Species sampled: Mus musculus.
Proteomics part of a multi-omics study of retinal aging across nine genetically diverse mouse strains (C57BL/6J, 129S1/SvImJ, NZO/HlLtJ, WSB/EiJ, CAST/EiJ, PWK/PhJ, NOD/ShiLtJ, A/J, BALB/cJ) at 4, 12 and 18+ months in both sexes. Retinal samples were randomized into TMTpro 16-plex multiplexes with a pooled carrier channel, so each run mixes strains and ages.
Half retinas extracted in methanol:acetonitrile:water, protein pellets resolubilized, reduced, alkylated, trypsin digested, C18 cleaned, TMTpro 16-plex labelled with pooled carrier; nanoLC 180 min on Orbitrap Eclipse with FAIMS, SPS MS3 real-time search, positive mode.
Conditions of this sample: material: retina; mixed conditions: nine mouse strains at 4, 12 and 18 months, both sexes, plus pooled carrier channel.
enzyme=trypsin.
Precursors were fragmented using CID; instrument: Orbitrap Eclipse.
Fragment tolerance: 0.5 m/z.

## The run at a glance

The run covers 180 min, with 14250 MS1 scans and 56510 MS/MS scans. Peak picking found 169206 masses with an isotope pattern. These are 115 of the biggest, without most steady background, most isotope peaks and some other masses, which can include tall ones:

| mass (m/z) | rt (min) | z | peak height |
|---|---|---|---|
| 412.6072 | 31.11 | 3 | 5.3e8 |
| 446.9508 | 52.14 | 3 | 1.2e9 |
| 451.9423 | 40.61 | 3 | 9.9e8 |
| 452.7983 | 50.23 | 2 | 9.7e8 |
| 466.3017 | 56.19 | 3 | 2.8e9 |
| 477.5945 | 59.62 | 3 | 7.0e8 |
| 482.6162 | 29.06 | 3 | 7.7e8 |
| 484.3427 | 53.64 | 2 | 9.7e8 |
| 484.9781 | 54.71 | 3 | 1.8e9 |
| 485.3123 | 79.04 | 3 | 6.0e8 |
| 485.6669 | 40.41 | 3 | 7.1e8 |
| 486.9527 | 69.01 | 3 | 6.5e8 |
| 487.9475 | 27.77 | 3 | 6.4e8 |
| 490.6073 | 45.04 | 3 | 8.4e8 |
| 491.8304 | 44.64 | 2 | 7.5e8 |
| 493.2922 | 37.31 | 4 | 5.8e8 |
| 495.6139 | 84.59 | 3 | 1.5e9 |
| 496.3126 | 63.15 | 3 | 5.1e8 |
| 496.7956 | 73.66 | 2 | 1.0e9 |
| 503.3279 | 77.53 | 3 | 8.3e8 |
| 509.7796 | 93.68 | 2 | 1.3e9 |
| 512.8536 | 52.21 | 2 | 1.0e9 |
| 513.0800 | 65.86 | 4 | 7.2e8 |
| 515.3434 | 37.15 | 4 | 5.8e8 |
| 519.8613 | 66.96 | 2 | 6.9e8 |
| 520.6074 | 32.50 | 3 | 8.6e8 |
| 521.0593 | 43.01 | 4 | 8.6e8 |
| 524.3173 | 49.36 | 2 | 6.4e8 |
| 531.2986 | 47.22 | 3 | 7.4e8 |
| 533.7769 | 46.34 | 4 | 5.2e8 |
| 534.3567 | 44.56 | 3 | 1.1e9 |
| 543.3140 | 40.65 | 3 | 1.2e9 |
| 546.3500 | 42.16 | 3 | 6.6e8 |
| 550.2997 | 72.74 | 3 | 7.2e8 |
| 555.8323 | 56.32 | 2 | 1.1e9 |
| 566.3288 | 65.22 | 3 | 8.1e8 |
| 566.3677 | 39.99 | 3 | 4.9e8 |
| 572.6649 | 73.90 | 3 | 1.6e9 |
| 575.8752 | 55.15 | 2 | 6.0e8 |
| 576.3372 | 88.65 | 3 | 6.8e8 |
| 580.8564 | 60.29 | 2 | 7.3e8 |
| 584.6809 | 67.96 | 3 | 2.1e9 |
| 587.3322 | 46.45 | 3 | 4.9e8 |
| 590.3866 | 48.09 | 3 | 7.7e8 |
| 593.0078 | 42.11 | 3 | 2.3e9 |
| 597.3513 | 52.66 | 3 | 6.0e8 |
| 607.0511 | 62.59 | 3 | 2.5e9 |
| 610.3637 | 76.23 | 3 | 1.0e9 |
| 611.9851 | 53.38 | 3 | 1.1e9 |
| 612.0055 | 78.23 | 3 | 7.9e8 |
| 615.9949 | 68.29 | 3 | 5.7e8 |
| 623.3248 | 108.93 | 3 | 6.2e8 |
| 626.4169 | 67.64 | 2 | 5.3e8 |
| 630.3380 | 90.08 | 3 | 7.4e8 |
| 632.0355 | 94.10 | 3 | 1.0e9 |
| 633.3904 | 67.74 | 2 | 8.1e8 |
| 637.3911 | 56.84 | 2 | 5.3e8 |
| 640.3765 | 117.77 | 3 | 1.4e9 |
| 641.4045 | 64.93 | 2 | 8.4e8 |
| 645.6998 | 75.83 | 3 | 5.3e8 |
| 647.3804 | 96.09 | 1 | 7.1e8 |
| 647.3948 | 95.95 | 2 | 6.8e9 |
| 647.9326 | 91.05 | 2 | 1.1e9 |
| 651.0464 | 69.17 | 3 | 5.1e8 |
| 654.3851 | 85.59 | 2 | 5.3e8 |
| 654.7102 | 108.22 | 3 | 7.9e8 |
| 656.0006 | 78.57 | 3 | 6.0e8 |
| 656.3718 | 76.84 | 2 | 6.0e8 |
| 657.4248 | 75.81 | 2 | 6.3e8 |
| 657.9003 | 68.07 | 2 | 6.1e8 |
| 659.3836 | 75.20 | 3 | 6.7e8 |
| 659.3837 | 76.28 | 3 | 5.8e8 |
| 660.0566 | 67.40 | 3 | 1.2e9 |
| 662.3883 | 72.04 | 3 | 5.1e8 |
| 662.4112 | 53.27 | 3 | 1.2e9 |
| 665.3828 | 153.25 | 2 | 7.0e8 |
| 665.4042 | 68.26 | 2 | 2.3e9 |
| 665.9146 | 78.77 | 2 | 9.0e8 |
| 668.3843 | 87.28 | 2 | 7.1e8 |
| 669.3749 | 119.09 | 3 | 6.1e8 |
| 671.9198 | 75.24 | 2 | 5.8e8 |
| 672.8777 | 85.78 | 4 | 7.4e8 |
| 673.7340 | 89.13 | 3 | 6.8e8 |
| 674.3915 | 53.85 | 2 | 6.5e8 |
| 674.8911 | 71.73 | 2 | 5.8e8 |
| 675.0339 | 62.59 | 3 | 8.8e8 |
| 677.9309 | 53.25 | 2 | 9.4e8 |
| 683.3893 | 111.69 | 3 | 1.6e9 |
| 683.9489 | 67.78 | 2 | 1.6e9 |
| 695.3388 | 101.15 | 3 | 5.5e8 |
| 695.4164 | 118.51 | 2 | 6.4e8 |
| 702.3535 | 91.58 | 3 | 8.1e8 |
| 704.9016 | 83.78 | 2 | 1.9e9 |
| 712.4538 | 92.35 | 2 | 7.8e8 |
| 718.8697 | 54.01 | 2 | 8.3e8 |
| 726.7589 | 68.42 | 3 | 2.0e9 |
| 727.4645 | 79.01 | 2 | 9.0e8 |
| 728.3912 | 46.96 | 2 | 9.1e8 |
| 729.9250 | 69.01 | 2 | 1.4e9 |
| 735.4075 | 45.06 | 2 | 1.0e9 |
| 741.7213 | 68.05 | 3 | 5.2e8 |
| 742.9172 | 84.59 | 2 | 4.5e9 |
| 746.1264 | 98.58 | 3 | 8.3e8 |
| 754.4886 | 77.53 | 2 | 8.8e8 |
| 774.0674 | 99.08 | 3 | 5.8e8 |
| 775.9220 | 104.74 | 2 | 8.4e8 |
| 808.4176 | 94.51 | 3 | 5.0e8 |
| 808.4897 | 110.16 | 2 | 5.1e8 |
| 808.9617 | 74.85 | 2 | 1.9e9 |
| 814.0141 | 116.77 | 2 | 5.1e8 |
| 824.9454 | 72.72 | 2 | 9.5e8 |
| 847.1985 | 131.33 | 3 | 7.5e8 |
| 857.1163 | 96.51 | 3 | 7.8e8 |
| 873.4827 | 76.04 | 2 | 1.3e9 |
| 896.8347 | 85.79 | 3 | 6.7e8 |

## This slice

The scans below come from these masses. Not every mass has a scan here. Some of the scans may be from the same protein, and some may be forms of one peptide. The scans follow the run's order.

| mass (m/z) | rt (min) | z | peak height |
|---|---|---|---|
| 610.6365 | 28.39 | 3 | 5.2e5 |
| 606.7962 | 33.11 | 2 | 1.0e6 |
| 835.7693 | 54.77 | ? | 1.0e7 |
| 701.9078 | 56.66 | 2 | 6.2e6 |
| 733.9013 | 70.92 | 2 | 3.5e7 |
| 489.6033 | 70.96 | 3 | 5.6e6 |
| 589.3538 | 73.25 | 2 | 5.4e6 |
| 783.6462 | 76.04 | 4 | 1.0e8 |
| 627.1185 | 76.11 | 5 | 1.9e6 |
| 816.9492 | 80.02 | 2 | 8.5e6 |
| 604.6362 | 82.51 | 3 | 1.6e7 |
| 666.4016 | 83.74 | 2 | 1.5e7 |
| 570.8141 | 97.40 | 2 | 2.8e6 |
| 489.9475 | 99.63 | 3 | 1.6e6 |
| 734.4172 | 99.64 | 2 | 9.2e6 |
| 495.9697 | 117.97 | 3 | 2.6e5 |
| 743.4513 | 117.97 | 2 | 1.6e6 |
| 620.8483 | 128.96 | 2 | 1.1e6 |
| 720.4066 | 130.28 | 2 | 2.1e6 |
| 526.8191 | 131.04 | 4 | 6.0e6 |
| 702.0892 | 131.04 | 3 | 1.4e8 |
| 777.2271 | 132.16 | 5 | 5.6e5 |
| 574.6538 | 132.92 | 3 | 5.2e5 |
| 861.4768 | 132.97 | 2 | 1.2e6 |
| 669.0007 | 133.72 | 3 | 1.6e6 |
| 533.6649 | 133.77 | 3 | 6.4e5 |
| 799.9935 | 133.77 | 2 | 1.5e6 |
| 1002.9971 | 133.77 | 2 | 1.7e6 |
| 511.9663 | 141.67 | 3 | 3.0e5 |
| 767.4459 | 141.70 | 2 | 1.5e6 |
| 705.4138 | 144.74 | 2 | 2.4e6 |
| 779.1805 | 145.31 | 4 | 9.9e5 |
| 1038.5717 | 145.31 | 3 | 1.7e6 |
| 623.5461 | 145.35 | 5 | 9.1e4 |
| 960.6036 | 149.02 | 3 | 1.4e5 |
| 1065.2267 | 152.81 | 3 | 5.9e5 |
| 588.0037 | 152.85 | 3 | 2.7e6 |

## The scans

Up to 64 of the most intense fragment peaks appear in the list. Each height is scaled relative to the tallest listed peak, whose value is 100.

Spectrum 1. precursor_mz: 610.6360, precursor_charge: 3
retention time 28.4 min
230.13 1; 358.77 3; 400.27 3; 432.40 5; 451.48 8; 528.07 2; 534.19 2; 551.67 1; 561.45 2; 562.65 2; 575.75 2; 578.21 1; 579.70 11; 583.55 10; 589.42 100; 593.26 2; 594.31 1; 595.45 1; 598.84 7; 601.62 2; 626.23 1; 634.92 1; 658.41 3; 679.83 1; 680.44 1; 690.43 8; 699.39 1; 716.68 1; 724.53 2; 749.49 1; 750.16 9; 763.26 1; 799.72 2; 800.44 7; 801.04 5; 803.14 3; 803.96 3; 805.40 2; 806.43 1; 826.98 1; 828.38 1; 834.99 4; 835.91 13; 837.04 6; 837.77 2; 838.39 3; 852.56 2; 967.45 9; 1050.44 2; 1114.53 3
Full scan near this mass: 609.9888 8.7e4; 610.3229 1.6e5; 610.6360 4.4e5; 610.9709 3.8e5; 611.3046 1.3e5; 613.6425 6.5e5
Peaks accounted for: 451.48 = y1 | 579.70 = y2 | 358.77 = y3^2 | 432.40 = y4^2 | 724.53 = b3 | 852.56 = b4 | 967.45 = b5 | 1114.53 = b6 | 561.45 = y2-H2O
ID: (tmtpro)-QC(cam)MQDM(ox)HQK(tmtpro)
Confidence in the match: confident, 99%

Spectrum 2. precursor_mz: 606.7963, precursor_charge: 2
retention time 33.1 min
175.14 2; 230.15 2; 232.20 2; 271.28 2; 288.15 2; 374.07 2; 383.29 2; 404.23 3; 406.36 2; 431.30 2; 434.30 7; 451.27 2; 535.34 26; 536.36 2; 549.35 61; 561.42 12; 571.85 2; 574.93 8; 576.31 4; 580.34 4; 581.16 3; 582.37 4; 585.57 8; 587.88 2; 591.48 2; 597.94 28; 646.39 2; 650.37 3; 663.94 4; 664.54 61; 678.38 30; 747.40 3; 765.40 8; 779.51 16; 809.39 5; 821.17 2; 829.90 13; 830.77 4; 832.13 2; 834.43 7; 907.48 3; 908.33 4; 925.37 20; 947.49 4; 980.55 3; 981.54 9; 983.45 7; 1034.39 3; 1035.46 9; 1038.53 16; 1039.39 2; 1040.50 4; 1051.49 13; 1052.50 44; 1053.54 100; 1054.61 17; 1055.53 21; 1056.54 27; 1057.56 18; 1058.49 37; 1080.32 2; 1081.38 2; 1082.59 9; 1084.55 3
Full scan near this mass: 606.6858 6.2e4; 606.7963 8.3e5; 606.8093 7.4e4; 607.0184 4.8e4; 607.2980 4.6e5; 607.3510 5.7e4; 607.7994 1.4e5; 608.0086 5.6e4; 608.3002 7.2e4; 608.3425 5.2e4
Peaks accounted for: 175.14 = y1 | 535.34 = y4 | 664.54 = y5 | 779.51 = y6 | 434.30 = b1 | 549.35 = b2 | 678.38 = b3 | 765.40 = b4 | 925.37 = b5 | 1038.53 = b6 | 271.28 = y2-NH3 | 431.30 = y3-NH3 | 646.39 = y5-H2O | 747.40 = b4-H2O | 907.48 = b5-H2O | 406.36 = a1 | 650.37 = a3 | 597.94 = precursor-H2O^2 | 536.36 = y4+i | 1039.39 = b6+i
ID: (tmtpro)-EDESC(cam)LR
Confidence in the match: confident, 99%

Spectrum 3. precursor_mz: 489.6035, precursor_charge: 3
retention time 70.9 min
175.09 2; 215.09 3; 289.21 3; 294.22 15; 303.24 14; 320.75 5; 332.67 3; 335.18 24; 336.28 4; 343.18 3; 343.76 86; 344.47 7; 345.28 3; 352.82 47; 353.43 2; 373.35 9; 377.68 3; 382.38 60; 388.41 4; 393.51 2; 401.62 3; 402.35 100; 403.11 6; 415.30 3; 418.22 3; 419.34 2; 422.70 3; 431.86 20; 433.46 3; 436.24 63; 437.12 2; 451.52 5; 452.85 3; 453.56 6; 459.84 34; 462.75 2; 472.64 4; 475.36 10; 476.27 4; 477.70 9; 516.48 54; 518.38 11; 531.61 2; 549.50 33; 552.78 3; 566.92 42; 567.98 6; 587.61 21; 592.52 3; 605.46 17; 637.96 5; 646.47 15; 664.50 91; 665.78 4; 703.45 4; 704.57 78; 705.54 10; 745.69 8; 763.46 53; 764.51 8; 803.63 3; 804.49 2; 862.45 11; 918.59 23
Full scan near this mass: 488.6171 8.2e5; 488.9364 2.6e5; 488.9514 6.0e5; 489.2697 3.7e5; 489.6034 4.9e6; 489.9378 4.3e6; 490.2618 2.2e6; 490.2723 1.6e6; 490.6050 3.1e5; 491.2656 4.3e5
Peaks accounted for: 175.09 = y1 | 335.18 = y2 | 436.24 = y3 | 549.50 = y4 | 664.50 = y5 | 332.67 = y5^2 | 763.46 = y6 | 382.38 = y6^2 | 862.45 = y7 | 431.86 = y7^2 | 475.36 = y8^2 | 518.38 = b2 | 605.46 = b3 | 303.24 = b3^2 | 704.57 = b4 | 352.82 = b4^2 | 803.63 = b5 | 402.35 = b5^2 | 918.59 = b6 | 459.84 = b6^2 | 516.48 = b7^2 | 566.92 = b8^2 | 418.22 = y3-H2O | 373.35 = y6-H2O^2 | 437.12 = y3+i | 705.54 = b4+i | 764.51 = y6+i
ID: (tmtpro)-NVSVVDLTC(cam)R
Confidence in the match: confident, 99%

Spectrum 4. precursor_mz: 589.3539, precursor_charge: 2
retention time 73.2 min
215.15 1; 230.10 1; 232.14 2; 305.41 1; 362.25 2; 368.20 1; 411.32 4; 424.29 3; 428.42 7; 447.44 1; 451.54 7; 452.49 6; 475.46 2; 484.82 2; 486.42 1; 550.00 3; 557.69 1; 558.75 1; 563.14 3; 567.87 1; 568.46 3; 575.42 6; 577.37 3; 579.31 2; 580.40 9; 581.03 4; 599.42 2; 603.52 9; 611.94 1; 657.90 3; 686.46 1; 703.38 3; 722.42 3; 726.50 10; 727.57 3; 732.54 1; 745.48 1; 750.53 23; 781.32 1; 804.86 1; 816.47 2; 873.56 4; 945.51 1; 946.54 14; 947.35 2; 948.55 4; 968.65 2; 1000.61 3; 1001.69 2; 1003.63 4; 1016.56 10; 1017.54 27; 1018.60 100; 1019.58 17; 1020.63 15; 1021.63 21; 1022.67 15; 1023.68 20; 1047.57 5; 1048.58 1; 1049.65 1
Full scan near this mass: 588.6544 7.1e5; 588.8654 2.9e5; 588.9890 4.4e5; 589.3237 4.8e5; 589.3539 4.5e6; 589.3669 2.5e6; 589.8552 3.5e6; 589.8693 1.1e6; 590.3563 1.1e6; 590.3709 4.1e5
Peaks accounted for: 232.14 = y2 | 428.42 = y4 | 703.38 = y6 | 362.25 = b1 | 475.46 = b2 | 603.52 = b3 | 750.53 = b4 | 946.54 = b6 | 1003.63 = b7 | 411.32 = y4-NH3 | 580.40 = precursor-H2O^2 | 947.35 = b6+i
ID: (tmtpro)-GLQFPVGR
Confidence in the match: confident, 99%

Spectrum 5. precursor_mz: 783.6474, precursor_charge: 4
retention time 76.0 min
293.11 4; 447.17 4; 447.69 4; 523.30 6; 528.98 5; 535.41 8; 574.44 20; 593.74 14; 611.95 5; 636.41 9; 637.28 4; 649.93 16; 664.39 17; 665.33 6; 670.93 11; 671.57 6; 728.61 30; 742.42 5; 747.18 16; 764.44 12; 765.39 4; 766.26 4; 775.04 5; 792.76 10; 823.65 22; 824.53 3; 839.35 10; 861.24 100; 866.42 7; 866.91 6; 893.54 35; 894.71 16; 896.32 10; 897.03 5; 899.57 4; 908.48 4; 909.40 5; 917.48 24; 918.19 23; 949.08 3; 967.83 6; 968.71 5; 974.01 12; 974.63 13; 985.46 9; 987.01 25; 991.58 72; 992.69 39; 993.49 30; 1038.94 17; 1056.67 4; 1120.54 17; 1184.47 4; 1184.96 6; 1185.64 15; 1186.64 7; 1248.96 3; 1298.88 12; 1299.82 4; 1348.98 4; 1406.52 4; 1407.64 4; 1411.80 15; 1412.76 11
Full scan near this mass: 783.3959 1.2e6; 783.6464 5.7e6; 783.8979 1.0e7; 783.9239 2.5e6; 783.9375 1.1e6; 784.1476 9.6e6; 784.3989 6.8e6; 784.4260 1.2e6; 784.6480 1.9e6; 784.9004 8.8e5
Peaks accounted for: 535.41 = y4 | 664.39 = y5 | 908.48 = y7 | 670.93 = y8^2 | 728.61 = y9^2 | 792.76 = y10^2 | 861.24 = y11^2 | 574.44 = y11^3 | 917.48 = y12^2 | 974.01 = y13^2 | 1038.94 = y14^2 | 1120.54 = y15^2 | 747.18 = y15^3 | 1348.98 = y19^2 | 523.30 = b2 | 636.41 = b3 | 764.44 = b4 | 893.54 = b5 | 1056.67 = b6 | 1185.64 = b7 | 1411.80 = b9 | 775.04 = b10^2 | 839.35 = b11^2 | 896.32 = b12^2 | 823.65 = b15^3 | 649.93 = y13^3 or b8^2 | 637.28 = b3+i | 665.33 = y5+i | 765.39 = b4+i | 894.71 = b5+i | 1186.64 = b7+i | 1412.76 = b9+i
ID: (tmtpro)-MSIQEYELIHQDK(tmtpro)EDESC(cam)LR
Confidence in the match: confident, 99%

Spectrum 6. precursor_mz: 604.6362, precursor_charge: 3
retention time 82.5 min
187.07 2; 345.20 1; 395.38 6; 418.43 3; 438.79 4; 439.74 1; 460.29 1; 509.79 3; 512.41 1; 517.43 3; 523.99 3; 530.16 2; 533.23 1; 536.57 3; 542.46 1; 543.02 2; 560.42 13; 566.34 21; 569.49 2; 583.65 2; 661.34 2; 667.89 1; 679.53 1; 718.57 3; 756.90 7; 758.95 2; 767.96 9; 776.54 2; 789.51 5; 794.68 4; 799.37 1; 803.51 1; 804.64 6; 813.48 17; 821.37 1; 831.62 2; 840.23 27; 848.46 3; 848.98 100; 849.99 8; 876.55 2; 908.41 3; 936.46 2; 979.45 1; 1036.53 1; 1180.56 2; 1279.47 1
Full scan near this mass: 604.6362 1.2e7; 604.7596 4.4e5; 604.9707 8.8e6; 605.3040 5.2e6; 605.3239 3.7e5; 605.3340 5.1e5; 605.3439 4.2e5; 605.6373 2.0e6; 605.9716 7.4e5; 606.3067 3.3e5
Peaks accounted for: 776.54 = y7 | 936.46 = y8 | 418.43 = b1 | 517.43 = b2 | 718.57 = b4 | 789.51 = b5 | 395.38 = b5^2 | 876.55 = b6 | 756.90 = b11^2 | 813.48 = b12^2 | 848.98 = b13^2 | 509.79 = b7-H2O^2 | 560.42 = b8-H2O^2 | 804.64 = b12-H2O^2 | 840.23 = b13-H2O^2
ID: (tmtpro)-IVSNASC(cam)TTNC(cam)LAP
Confidence in the match: probable, 90%

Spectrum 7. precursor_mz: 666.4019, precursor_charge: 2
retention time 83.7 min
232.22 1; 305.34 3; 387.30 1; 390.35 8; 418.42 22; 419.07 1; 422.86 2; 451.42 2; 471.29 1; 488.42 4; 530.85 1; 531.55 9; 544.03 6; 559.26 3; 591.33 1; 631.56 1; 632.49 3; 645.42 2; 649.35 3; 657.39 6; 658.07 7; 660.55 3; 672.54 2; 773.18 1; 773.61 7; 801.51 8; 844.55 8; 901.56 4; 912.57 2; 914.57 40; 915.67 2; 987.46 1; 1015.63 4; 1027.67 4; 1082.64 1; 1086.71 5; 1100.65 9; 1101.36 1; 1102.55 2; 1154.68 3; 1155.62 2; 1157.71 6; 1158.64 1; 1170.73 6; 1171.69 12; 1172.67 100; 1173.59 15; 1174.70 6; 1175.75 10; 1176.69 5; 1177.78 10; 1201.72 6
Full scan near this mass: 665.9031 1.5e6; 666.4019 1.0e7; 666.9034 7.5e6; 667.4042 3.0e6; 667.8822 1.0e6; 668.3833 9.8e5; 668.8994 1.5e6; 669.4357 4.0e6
Peaks accounted for: 488.42 = y5 | 559.26 = y6 | 801.51 = y8 | 914.57 = y9 | 418.42 = b1 | 531.55 = b2 | 660.55 = b3 | 773.61 = b4 | 844.55 = b5 | 901.56 = b6 | 1015.63 = b7 | 1086.71 = b8 | 1157.71 = b9 | 390.35 = a1 | 632.49 = a3 | 657.39 = precursor-H2O^2 | 915.67 = y9+i | 1158.64 = b9+i
ID: (tmtpro)-ILELAGNAAR
Confidence in the match: confident, 99%

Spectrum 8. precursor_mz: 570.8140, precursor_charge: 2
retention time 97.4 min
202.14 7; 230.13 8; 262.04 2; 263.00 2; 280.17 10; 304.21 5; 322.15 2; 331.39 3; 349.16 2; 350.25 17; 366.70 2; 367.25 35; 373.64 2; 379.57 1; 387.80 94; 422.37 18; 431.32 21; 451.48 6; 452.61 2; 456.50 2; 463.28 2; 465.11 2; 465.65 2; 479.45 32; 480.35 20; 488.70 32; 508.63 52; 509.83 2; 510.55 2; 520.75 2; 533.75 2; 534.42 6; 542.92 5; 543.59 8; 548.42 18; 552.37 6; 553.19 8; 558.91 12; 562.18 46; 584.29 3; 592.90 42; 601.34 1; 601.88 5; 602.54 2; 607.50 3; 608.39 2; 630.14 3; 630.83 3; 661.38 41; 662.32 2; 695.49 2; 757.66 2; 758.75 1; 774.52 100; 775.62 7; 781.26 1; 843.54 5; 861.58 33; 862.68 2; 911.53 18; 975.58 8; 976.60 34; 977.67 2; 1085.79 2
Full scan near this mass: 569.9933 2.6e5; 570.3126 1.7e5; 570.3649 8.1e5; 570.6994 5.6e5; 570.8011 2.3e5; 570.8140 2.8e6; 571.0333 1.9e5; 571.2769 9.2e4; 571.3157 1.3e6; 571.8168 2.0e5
Peaks accounted for: 280.17 = y2 | 367.25 = y3 | 548.42 = b3 | 661.38 = b4 | 774.52 = b5 | 861.58 = b6 | 975.58 = b7 | 350.25 = y3-NH3 | 463.28 = y4-NH3 | 843.54 = b6-H2O | 562.18 = precursor-H2O^2 | 662.32 = b4+i | 775.62 = b5+i | 862.68 = b6+i
ID: (tmtpro)-GGELISNF
Confidence in the match: confident, 99%

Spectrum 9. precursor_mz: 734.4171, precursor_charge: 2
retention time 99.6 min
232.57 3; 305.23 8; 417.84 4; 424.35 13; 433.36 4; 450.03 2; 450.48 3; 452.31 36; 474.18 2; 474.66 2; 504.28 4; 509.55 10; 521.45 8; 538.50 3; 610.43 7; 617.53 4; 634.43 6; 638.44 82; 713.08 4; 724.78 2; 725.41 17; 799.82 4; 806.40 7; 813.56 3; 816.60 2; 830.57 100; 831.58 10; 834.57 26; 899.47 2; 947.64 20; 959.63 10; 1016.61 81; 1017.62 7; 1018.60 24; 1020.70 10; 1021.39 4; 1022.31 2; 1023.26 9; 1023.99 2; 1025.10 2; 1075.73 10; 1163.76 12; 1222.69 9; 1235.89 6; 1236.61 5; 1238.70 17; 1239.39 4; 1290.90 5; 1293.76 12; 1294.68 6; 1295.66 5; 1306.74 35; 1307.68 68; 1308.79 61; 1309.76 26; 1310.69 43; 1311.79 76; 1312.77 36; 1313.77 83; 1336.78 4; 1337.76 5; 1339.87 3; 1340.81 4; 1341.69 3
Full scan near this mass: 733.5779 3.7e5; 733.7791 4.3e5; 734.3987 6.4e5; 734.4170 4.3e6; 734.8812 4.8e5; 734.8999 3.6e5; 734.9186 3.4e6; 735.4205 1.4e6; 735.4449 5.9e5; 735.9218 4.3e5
Peaks accounted for: 521.45 = y5 | 634.43 = y6 | 830.57 = y8 | 959.63 = y9 | 1016.61 = y10 | 452.31 = b1 | 638.44 = b3 | 834.57 = b5 | 947.64 = b6 | 1018.60 = b7 | 1075.73 = b8 | 1222.69 = b9 | 1293.76 = b10 | 433.36 = y4-NH3 | 504.28 = y5-NH3 | 813.56 = y8-NH3 | 816.60 = b5-H2O | 424.35 = a1 | 610.43 = a3 | 725.41 = precursor-H2O^2 | 831.58 = y8+i | 1017.62 = y10+i | 1294.68 = b10+i
ID: (tmtpro)-FGEPVLAGFAR
Confidence in the match: confident, 99%

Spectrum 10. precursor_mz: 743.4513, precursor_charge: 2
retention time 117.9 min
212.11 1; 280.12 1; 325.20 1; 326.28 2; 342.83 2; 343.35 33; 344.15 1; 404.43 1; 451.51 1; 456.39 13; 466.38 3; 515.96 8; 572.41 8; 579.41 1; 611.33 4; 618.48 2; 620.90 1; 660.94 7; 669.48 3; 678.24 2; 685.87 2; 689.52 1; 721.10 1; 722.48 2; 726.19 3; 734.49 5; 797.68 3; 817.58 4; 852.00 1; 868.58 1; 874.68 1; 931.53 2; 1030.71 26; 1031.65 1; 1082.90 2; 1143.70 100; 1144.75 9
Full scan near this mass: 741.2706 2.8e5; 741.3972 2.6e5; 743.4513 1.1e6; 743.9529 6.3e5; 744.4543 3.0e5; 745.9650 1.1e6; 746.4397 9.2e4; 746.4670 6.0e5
Peaks accounted for: 343.35 = y3 | 456.39 = y4 | 669.48 = y7 | 797.68 = y8 | 1082.90 = y11 | 817.58 = b5 | 1030.71 = b8 | 1143.70 = b9 | 326.28 = y3-NH3 | 734.49 = precursor-H2O^2 | 1031.65 = b8+i | 1144.75 = b9+i
ID: (tmtpro)-VTIAQGGVLPNI
Confidence in the match: confident, 99%

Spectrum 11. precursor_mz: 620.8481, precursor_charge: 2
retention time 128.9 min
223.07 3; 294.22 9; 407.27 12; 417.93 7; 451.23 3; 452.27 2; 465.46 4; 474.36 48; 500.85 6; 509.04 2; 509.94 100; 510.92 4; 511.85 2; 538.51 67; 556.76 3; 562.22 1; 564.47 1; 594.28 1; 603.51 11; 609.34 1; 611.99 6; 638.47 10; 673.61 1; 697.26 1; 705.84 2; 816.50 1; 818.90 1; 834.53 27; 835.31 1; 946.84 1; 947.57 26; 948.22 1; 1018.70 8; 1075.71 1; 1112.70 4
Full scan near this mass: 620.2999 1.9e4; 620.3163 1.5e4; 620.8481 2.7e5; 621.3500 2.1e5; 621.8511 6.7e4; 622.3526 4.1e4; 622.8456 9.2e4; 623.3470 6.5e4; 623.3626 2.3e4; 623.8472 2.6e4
Compared with scan 9, this peptide measures about 227.14 Da lighter. Shared peaks include scan 9's b3, b5, b6, b7 and b8. Shifted by that mass: that scan's y5 to 294.22 (y3 here), y6 to 407.27 (y4 here), y8 to 603.51 (y6 here).
Peaks accounted for: 223.07 = y2 | 294.22 = y3 | 407.27 = y4 | 603.51 = y6 | 638.47 = b3 | 834.53 = b5 | 947.57 = b6 | 1018.70 = b7 | 1075.71 = b8 | 611.99 = precursor-H2O^2
ID: (tmtpro)-FGEPVLAGF
Confidence in the match: confident, 99%

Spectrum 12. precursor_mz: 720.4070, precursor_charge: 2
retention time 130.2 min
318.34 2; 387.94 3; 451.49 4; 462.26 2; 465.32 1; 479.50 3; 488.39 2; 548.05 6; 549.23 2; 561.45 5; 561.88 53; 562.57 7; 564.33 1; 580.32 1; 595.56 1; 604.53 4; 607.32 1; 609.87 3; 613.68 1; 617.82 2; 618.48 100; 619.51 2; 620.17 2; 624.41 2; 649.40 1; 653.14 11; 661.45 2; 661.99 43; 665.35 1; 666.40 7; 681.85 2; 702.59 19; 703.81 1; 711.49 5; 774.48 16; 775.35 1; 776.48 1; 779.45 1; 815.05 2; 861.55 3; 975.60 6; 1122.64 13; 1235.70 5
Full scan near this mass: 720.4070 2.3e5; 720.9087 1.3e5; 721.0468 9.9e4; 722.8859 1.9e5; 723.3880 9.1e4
Compared with scan 8, the neutral mass is about 299.19 Da heavier. Shared peaks include scan 8's b4, b5, b6 and b7. Moved by the same mass: that scan's y3 to 666.40 (y6 here).
Peaks accounted for: 318.34 = y3 | 465.32 = y4 | 666.40 = y6 | 661.45 = b4 | 774.48 = b5 | 861.55 = b6 | 975.60 = b7 | 1122.64 = b8 | 1235.70 = b9 | 561.45 = y5-H2O | 711.49 = precursor-H2O^2 | 775.35 = b5+i
ID: (tmtpro)-GGELISNFISV
Confidence in the match: confident, 99%

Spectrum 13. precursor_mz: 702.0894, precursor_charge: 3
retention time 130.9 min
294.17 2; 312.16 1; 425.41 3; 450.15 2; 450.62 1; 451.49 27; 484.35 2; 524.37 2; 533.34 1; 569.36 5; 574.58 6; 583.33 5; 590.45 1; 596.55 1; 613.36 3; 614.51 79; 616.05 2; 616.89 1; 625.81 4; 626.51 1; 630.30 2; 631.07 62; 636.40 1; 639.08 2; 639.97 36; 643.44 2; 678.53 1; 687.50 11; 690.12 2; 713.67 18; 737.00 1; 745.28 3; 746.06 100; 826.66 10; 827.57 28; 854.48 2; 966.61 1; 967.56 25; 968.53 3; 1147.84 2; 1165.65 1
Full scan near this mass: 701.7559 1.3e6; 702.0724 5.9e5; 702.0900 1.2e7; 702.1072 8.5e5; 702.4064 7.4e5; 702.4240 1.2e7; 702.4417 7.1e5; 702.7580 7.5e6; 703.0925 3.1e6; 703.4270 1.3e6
Peaks accounted for: 451.49 = y1 | 614.51 = y2 | 713.67 = y3 | 826.66 = y4 | 569.36 = y7^2 | 967.56 = b6 | 484.35 = b6^2 | 583.33 = b8^2 | 639.97 = b9^2 | 746.06 = b11^2 | 574.58 = b8-H2O^2 | 631.07 = b9-H2O^2 | 687.50 = b10-H2O^2 | 968.53 = b6+i
ID: (tmtpro)-FSTDVLPTLLVYK(tmtpro)
Confidence in the match: confident, 99%

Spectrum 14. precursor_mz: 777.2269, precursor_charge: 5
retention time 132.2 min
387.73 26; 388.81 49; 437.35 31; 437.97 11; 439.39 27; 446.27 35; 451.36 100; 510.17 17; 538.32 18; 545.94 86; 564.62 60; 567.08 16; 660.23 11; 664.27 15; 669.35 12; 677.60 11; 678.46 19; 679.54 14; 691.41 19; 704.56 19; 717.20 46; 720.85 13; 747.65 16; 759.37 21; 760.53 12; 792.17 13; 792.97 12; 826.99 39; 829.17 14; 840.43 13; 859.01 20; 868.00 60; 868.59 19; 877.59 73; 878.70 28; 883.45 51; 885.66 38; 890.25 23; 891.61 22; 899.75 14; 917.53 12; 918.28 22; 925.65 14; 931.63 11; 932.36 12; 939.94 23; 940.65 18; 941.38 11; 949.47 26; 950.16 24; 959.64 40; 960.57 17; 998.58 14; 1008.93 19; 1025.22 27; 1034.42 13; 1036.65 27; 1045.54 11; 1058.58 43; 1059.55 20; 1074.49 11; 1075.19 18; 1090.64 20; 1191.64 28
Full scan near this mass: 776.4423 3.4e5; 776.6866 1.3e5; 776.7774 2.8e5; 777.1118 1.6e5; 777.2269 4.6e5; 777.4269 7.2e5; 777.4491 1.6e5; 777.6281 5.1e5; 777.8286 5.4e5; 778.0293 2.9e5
Peaks accounted for: 451.36 = y1 | 564.62 = y2 | 388.81 = y4^2 | 877.59 = y5 | 868.00 = y13^2 | 691.41 = b4 | 891.61 = b6 | 1090.64 = b8 | 1025.22 = b18^2 | 878.70 = y5+i
ID: (tmtpro)-VGTETVQAPGSLVISAYAVC(cam)PDITATVTPDLK(tmtpro)
Confidence in the match: probable, 90%

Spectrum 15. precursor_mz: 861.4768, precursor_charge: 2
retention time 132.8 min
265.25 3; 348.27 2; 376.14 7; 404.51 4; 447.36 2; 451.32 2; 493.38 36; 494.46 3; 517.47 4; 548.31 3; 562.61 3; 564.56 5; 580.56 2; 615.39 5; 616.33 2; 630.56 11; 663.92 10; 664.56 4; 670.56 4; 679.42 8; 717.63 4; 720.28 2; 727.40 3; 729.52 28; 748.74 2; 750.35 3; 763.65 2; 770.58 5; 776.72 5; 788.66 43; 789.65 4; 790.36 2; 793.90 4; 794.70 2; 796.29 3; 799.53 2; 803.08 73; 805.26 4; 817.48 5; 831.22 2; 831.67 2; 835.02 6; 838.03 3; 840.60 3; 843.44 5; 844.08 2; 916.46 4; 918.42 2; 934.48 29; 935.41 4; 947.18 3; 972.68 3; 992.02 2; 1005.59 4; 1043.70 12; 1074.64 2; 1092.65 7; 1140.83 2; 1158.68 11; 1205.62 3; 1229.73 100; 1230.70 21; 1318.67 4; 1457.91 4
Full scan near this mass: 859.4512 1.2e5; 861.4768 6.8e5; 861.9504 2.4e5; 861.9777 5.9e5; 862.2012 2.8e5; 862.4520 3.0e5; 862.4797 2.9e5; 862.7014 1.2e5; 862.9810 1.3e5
Peaks accounted for: 265.25 = y2 | 493.38 = y4 | 679.42 = y6 | 750.35 = y7 | 934.48 = y9 | 1005.59 = y10 | 1092.65 = y11 | 1205.62 = y12 | 1318.67 = y13 | 404.51 = b1 | 517.47 = b2 | 630.56 = b3 | 717.63 = b4 | 788.66 = b5 | 972.68 = b7 | 1043.70 = b8 | 1158.68 = b9 | 1229.73 = b10 | 1457.91 = b12 | 916.46 = y9-H2O | 770.58 = b5-H2O | 1140.83 = b9-H2O | 494.46 = y4+i | 789.65 = b5+i | 935.41 = y9+i | 1230.70 = b10+i
ID: (tmtpro)-VIISAPSADAPMFV
Confidence in the match: confident, 99%

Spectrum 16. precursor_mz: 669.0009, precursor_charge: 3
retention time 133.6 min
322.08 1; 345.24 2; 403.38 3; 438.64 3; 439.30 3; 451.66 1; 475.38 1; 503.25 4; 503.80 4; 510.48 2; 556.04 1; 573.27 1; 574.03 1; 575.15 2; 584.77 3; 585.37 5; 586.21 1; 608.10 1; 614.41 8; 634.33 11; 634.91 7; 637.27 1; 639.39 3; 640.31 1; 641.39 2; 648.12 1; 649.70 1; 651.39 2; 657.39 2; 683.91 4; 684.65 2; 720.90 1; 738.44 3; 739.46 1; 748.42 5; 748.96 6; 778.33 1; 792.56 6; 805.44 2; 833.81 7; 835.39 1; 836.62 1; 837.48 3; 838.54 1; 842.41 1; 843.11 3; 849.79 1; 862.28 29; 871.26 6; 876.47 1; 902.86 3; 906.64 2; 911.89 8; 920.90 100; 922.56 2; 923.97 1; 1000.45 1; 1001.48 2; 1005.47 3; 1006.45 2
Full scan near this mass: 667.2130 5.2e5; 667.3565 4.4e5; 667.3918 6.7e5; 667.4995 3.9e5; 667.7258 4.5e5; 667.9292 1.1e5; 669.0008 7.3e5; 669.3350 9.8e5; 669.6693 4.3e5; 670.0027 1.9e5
Peaks accounted for: 639.39 = y6 | 738.44 = y7 | 837.48 = y8 | 805.44 = b5 | 1005.47 = b7 | 634.33 = b9^2 | 683.91 = b10^2 | 920.90 = b15^2 | 862.28 = b14-H2O^2 | 911.89 = b15-H2O^2 or b15-NH3^2 | 640.31 = y6+i | 739.46 = y7+i | 838.54 = y8+i | 1006.45 = b7+i
ID: (tmtpro)-WGEAGAEYVVESTGVF
Confidence in the match: probable, 90%

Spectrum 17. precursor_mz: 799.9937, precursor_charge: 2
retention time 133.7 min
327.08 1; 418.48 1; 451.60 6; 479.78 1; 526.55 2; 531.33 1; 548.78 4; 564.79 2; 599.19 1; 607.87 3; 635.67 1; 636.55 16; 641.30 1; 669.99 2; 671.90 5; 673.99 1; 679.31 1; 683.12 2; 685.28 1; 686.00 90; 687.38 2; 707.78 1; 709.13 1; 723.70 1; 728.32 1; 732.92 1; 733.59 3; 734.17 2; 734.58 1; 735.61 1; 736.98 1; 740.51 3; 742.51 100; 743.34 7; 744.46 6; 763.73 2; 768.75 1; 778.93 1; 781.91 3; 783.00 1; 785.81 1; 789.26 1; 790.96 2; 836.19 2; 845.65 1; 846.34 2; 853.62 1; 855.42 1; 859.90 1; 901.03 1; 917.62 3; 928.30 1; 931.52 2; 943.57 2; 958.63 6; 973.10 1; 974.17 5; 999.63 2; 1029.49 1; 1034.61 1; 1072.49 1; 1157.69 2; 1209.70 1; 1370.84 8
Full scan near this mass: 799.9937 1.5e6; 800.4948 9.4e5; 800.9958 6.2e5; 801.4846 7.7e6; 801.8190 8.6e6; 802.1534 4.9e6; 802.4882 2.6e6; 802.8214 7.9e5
Peaks accounted for: 958.63 = b7 | 1157.69 = b9 | 636.55 = b11^2 | 1370.84 = b12
ID: (tmtpro)-LLGGVTIAQGGVLP
Confidence in the match: probable, 90%

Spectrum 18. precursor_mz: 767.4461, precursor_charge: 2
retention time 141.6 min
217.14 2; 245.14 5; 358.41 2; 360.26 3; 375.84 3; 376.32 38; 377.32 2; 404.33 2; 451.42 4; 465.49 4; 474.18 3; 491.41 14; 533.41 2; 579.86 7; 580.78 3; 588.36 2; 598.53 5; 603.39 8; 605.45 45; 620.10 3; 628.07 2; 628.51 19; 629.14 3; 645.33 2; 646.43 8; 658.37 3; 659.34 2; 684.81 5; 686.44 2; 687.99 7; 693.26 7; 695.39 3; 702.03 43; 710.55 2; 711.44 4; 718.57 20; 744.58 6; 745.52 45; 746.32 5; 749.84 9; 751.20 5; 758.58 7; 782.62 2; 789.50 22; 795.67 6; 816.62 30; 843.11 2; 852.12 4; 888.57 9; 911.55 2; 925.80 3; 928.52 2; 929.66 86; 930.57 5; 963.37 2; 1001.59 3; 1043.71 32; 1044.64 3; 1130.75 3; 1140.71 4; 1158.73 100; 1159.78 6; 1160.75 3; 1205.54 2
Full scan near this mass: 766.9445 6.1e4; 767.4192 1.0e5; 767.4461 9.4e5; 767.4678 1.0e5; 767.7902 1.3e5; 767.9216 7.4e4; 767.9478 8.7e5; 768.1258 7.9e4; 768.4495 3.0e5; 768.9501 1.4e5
Peaks accounted for: 491.41 = y4 | 605.45 = y5 | 718.57 = y6 | 789.50 = y7 | 888.57 = y8 | 1001.59 = y9 | 404.33 = b1 | 533.41 = b2 | 646.43 = b3 | 745.52 = b4 | 816.62 = b5 | 929.66 = b6 | 1043.71 = b7 | 1158.73 = b8 | 628.51 = b3-H2O | 1140.71 = b8-H2O | 376.32 = y3 or a1 | 758.58 = precursor-H2O^2 | 746.32 = b4+i | 930.57 = b6+i | 1044.64 = b7+i | 1159.78 = b8+i
ID: (tmtpro)-VEIVAINDPFI
Confidence in the match: confident, 99%

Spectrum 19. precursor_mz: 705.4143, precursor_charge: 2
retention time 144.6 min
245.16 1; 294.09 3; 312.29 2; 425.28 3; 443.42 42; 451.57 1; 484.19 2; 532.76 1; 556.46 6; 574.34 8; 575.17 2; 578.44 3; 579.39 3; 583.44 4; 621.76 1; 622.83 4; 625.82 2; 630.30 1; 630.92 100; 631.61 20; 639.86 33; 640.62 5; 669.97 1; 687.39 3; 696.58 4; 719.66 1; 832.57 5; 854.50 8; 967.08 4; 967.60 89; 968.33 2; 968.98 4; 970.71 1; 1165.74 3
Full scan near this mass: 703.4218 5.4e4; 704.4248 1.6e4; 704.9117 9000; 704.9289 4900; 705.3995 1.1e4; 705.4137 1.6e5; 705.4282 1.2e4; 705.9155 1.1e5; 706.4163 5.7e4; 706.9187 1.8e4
Peaks accounted for: 245.16 = y2 | 443.42 = y4 | 556.46 = y5 | 854.50 = b5 | 967.60 = b6 | 1165.74 = b8 | 425.28 = y4-H2O | 696.58 = precursor-H2O^2
ID: (tmtpro)-FSTDVLPTLL
Confidence in the match: probable, 85%
Other candidates: other [unlikely, 15%]

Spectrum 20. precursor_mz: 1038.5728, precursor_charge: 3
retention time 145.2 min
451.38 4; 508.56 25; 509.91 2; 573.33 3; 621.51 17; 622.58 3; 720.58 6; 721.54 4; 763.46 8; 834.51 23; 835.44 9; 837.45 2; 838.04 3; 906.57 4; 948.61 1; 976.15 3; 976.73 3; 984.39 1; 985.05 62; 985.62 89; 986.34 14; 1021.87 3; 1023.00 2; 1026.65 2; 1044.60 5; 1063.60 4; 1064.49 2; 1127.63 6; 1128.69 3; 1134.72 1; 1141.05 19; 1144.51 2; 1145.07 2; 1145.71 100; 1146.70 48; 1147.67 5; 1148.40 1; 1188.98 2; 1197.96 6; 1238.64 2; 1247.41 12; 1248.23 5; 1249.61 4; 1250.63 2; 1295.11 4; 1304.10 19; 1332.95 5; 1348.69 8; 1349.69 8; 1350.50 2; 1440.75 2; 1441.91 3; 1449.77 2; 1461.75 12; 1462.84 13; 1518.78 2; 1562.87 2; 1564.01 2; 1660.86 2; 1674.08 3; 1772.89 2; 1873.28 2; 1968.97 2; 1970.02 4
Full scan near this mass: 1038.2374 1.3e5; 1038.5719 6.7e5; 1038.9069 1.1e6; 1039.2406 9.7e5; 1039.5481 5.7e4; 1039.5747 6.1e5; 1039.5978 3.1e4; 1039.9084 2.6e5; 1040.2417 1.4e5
Peaks accounted for: 451.38 = y1 | 508.56 = y2 | 621.51 = y3 | 720.58 = y4 | 906.57 = y5 | 1021.87 = y6 | 1134.72 = y7 | 1674.08 = y12 | 837.45 = y12^2 | 985.05 = y15^2 | 1141.05 = y18^2 | 763.46 = b5 | 834.51 = b6 | 1044.60 = b8 | 1145.71 = b9 | 1440.75 = b12 | 1197.96 = b20^2 | 1247.41 = b21^2 | 1304.10 = b22^2 | 976.15 = y15-H2O^2 | 1127.63 = b9-H2O | 622.58 = y3+i | 721.54 = y4+i | 835.44 = b6+i | 1023.00 = y6+i | 1146.70 = b9+i
ID: (tmtpro)-TGQGDAPLTPPTPVDLDLDWVLGK(tmtpro)
Confidence in the match: confident, 99%

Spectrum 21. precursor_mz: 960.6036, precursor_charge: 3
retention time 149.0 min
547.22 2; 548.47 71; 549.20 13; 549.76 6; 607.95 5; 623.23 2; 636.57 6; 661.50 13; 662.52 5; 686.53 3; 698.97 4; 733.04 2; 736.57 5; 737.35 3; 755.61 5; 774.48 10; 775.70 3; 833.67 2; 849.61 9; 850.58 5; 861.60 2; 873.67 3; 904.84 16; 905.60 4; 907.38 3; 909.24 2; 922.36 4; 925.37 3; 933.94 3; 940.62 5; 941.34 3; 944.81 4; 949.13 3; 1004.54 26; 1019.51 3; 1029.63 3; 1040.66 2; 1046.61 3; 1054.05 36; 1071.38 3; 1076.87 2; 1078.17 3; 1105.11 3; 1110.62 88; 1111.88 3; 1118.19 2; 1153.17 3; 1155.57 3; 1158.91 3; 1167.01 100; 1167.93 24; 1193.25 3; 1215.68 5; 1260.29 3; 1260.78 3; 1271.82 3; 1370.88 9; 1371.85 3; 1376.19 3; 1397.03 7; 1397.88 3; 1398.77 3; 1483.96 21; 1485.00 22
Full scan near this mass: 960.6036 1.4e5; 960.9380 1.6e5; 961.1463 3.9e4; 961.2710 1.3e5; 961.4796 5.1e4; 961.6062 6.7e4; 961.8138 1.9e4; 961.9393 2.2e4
Peaks accounted for: 548.47 = y2 | 661.50 = y3 | 774.48 = y4 | 873.67 = y5 | 944.81 = y6 | 1397.03 = y10 | 698.97 = y10^2 | 755.61 = y11^2 | 833.67 = y13^2 | 1118.19 = y19^2 | 1029.63 = b8 | 1271.82 = b11 | 636.57 = b11^2 | 1370.88 = b12 | 1483.96 = b13 | 904.84 = b16^2 | 1004.54 = b18^2 | 1054.05 = b19^2 | 1110.62 = b20^2 | 1167.01 = b21^2 | 940.62 = b7-H2O | 662.52 = y3+i | 1371.85 = b12+i | 1397.88 = y10+i | 1485.00 = b13+i
ID: (tmtpro)-LLGGVTIAQGGVLPNIQAVLLPK(tmtpro)
Confidence in the match: confident, 99%

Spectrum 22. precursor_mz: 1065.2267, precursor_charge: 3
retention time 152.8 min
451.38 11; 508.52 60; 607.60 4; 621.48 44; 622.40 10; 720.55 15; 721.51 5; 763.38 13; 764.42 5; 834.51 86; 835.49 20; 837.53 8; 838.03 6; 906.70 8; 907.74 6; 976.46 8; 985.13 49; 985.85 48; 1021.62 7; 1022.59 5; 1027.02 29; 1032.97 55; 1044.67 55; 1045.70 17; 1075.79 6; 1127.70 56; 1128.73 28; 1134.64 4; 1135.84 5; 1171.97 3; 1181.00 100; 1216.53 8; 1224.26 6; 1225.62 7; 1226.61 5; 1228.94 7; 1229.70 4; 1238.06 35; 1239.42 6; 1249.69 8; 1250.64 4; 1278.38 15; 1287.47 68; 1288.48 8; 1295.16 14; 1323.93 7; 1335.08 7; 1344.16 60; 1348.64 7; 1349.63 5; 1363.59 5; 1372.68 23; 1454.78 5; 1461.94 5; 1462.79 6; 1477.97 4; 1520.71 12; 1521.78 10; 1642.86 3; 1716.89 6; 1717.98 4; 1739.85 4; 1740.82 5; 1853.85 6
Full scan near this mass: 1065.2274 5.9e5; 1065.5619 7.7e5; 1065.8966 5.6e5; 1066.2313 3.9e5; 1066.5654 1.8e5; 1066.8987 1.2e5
Compared with scan 20, this peptide measures about 79.96 Da heavier. Shared peaks include scan 20's y2, y3, y4, y5, y6, y7, y12^2 and y15^2. Shifted by that mass, divided by the ion's charge: that scan's b9 to 1225.62, b12 to 1520.71, b21^2 to 1287.47, b22^2 to 1344.16, y18^2 to 1181.00.
Peaks accounted for: 451.38 = y1 | 508.52 = y2 | 621.48 = y3 | 720.55 = y4 | 906.70 = y5 | 1021.62 = y6 | 1134.64 = y7 | 1249.69 = y8 | 1477.97 = y10 | 837.53 = y12^2 | 985.13 = y15^2 | 1075.79 = y16^2 | 1181.00 = y18^2 | 763.38 = b5 | 834.51 = b6 | 1044.67 = b8 | 1225.62 = b9 | 1520.71 = b12 | 1716.89 = b14 | 1287.47 = b21^2 | 1344.16 = b22^2 | 1027.02 = y16-H3PO4^2 | 1127.70 = b9-H3PO4 | 1278.38 = b21-H2O^2 | 1295.16 = b22-H3PO4^2 | 1238.06 = b20^2 or b21-H3PO4^2 | 1032.97 = precursor-H3PO4^3 | 622.40 = y3+i | 721.51 = y4+i | 764.42 = b5+i | 835.49 = b6+i | 1022.59 = y6+i | 1045.70 = b8+i | 1128.73 = b9-H3PO4+i | 1226.61 = b9+i | 1250.64 = y8+i | 1521.78 = b12+i | 1717.98 = b14+i
ID: (tmtpro)-TGQGDAPLT(ph)PPTPVDLDLDWVLGK(tmtpro)
Confidence in the match: possible, 55%
Other candidates: (tmtpro)-TGQGDAPLTPPT(ph)PVDLDLDWVLGK(tmtpro) [possible, 45%]

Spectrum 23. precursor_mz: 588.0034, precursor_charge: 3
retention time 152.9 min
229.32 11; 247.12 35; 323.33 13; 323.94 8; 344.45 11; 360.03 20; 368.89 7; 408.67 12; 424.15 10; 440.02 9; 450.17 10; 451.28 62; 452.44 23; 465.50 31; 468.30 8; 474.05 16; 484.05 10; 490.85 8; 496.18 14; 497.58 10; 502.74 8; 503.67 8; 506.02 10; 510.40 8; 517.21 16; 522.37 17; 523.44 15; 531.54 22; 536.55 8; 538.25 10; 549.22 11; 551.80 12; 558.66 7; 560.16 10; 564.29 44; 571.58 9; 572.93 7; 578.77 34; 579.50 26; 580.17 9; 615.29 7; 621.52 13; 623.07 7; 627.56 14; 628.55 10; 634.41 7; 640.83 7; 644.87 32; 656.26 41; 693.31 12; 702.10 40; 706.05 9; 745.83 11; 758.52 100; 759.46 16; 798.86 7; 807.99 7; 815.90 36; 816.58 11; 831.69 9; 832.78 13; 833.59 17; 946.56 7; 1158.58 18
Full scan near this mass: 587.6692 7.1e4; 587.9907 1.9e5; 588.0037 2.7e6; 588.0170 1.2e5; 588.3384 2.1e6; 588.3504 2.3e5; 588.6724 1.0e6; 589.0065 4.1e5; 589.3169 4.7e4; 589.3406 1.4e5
Peaks accounted for: 247.12 = y2 | 360.03 = y3 | 946.56 = y8 | 465.50 = b6^2 | 522.37 = b7^2 | 1158.58 = b8 | 580.17 = b8^2 | 702.10 = b10^2 | 758.52 = b11^2 | 815.90 = b12^2
ID: (tmtpro)-VEIVAINDPFIDL
Confidence in the match: probable, 90%

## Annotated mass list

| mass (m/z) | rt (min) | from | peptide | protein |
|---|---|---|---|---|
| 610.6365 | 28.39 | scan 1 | (tmtpro)-QC(cam)MQDM(ox)HQK(tmtpro) | Pdc |
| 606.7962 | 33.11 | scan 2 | (tmtpro)-EDESC(cam)LR | Pdc |
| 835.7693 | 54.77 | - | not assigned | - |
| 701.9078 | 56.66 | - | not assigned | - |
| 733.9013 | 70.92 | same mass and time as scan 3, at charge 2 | (tmtpro)-NVSVVDLTC(cam)R | Gapdh (or a close relative) |
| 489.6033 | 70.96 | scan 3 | (tmtpro)-NVSVVDLTC(cam)R | Gapdh (or a close relative) |
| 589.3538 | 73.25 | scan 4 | (tmtpro)-GLQFPVGR | H2ax (or a close relative) |
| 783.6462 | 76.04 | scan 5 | (tmtpro)-MSIQEYELIHQDK(tmtpro)EDESC(cam)LR | Pdc |
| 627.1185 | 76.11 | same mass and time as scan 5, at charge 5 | (tmtpro)-MSIQEYELIHQDK(tmtpro)EDESC(cam)LR | Pdc |
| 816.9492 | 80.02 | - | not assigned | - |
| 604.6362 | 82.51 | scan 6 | (tmtpro)-IVSNASC(cam)TTNC(cam)LAP | Gapdh (or a close relative) |
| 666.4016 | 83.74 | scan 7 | (tmtpro)-ILELAGNAAR | H2ax (or a close relative) |
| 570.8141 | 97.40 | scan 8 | (tmtpro)-GGELISNF | Pdc |
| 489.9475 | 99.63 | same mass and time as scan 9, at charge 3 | (tmtpro)-FGEPVLAGFAR | Pfas |
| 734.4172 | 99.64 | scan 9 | (tmtpro)-FGEPVLAGFAR | Pfas |
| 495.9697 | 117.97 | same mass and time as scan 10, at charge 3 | (tmtpro)-VTIAQGGVLPNI | H2ax (or a close relative) |
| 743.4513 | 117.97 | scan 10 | (tmtpro)-VTIAQGGVLPNI | H2ax (or a close relative) |
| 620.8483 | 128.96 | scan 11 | (tmtpro)-FGEPVLAGF | Pfas |
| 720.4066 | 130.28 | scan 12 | (tmtpro)-GGELISNFISV | Pdc |
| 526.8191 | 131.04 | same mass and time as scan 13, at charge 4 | (tmtpro)-FSTDVLPTLLVYK(tmtpro) | Pdc |
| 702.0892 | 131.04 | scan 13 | (tmtpro)-FSTDVLPTLLVYK(tmtpro) | Pdc |
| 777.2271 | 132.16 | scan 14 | (tmtpro)-VGTETVQAPGSLVISAYAVC(cam)PDITATVTPDLK(tmtpro) | Pfas |
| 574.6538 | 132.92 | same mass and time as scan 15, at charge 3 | (tmtpro)-VIISAPSADAPMFV | Gapdh |
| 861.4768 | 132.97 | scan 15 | (tmtpro)-VIISAPSADAPMFV | Gapdh |
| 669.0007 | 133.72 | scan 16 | (tmtpro)-WGEAGAEYVVESTGVF | Gapdh |
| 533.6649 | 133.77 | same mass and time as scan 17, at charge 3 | (tmtpro)-LLGGVTIAQGGVLP | H2ax (or a close relative) |
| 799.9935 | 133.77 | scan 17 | (tmtpro)-LLGGVTIAQGGVLP | H2ax (or a close relative) |
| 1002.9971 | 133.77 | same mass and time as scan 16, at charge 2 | (tmtpro)-WGEAGAEYVVESTGVF | Gapdh |
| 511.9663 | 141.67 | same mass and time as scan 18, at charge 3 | (tmtpro)-VEIVAINDPFI | Gapdh |
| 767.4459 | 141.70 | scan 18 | (tmtpro)-VEIVAINDPFI | Gapdh |
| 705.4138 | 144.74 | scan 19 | (tmtpro)-FSTDVLPTLL | Pdc |
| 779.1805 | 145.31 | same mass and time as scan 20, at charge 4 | (tmtpro)-TGQGDAPLTPPTPVDLDLDWVLGK(tmtpro) | Pfas |
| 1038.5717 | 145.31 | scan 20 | (tmtpro)-TGQGDAPLTPPTPVDLDLDWVLGK(tmtpro) | Pfas |
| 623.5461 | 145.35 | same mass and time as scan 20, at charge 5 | (tmtpro)-TGQGDAPLTPPTPVDLDLDWVLGK(tmtpro) | Pfas |
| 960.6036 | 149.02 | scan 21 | (tmtpro)-LLGGVTIAQGGVLPNIQAVLLPK(tmtpro) | H2ax (or a close relative) |
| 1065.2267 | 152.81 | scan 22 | (tmtpro)-TGQGDAPLT(ph)PPTPVDLDLDWVLGK(tmtpro) (site uncertain) | Pfas |
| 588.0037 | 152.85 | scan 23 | (tmtpro)-VEIVAINDPFIDL | Gapdh |

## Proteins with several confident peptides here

- Scans 1, 2, 5, 8, 12, 13 and 19: 7 peptides of Phosducin (Pdc, Q9QW08). These scans cover residues 70-89, 94-102 and 179-202 of its 244 residues.
- Scans 3, 6, 15, 16, 18 and 23: 6 peptides of Glyceraldehyde-3-phosphate dehydrogenase (Gapdh, P16858). These scans cover residues 26-38, 85-100, 117-130, 144-157 and 237-246 of its 333 residues. 2 of the peptides could also come from a close relative.
- Scans 4, 7, 10, 17 and 21: 5 peptides of Histone H2AX (H2ax, P27661). These scans cover residues 23-30, 63-72 and 97-119 of its 143 residues. Each could also come from a close relative.
- Scans 9, 11, 14, 20 and 22: 4 peptides of Phosphoribosylformylglycinamidine synthase (Pfas, Q5SUR0). These scans cover residues 396-406, 611-634 and 811-842 of its 1337 residues.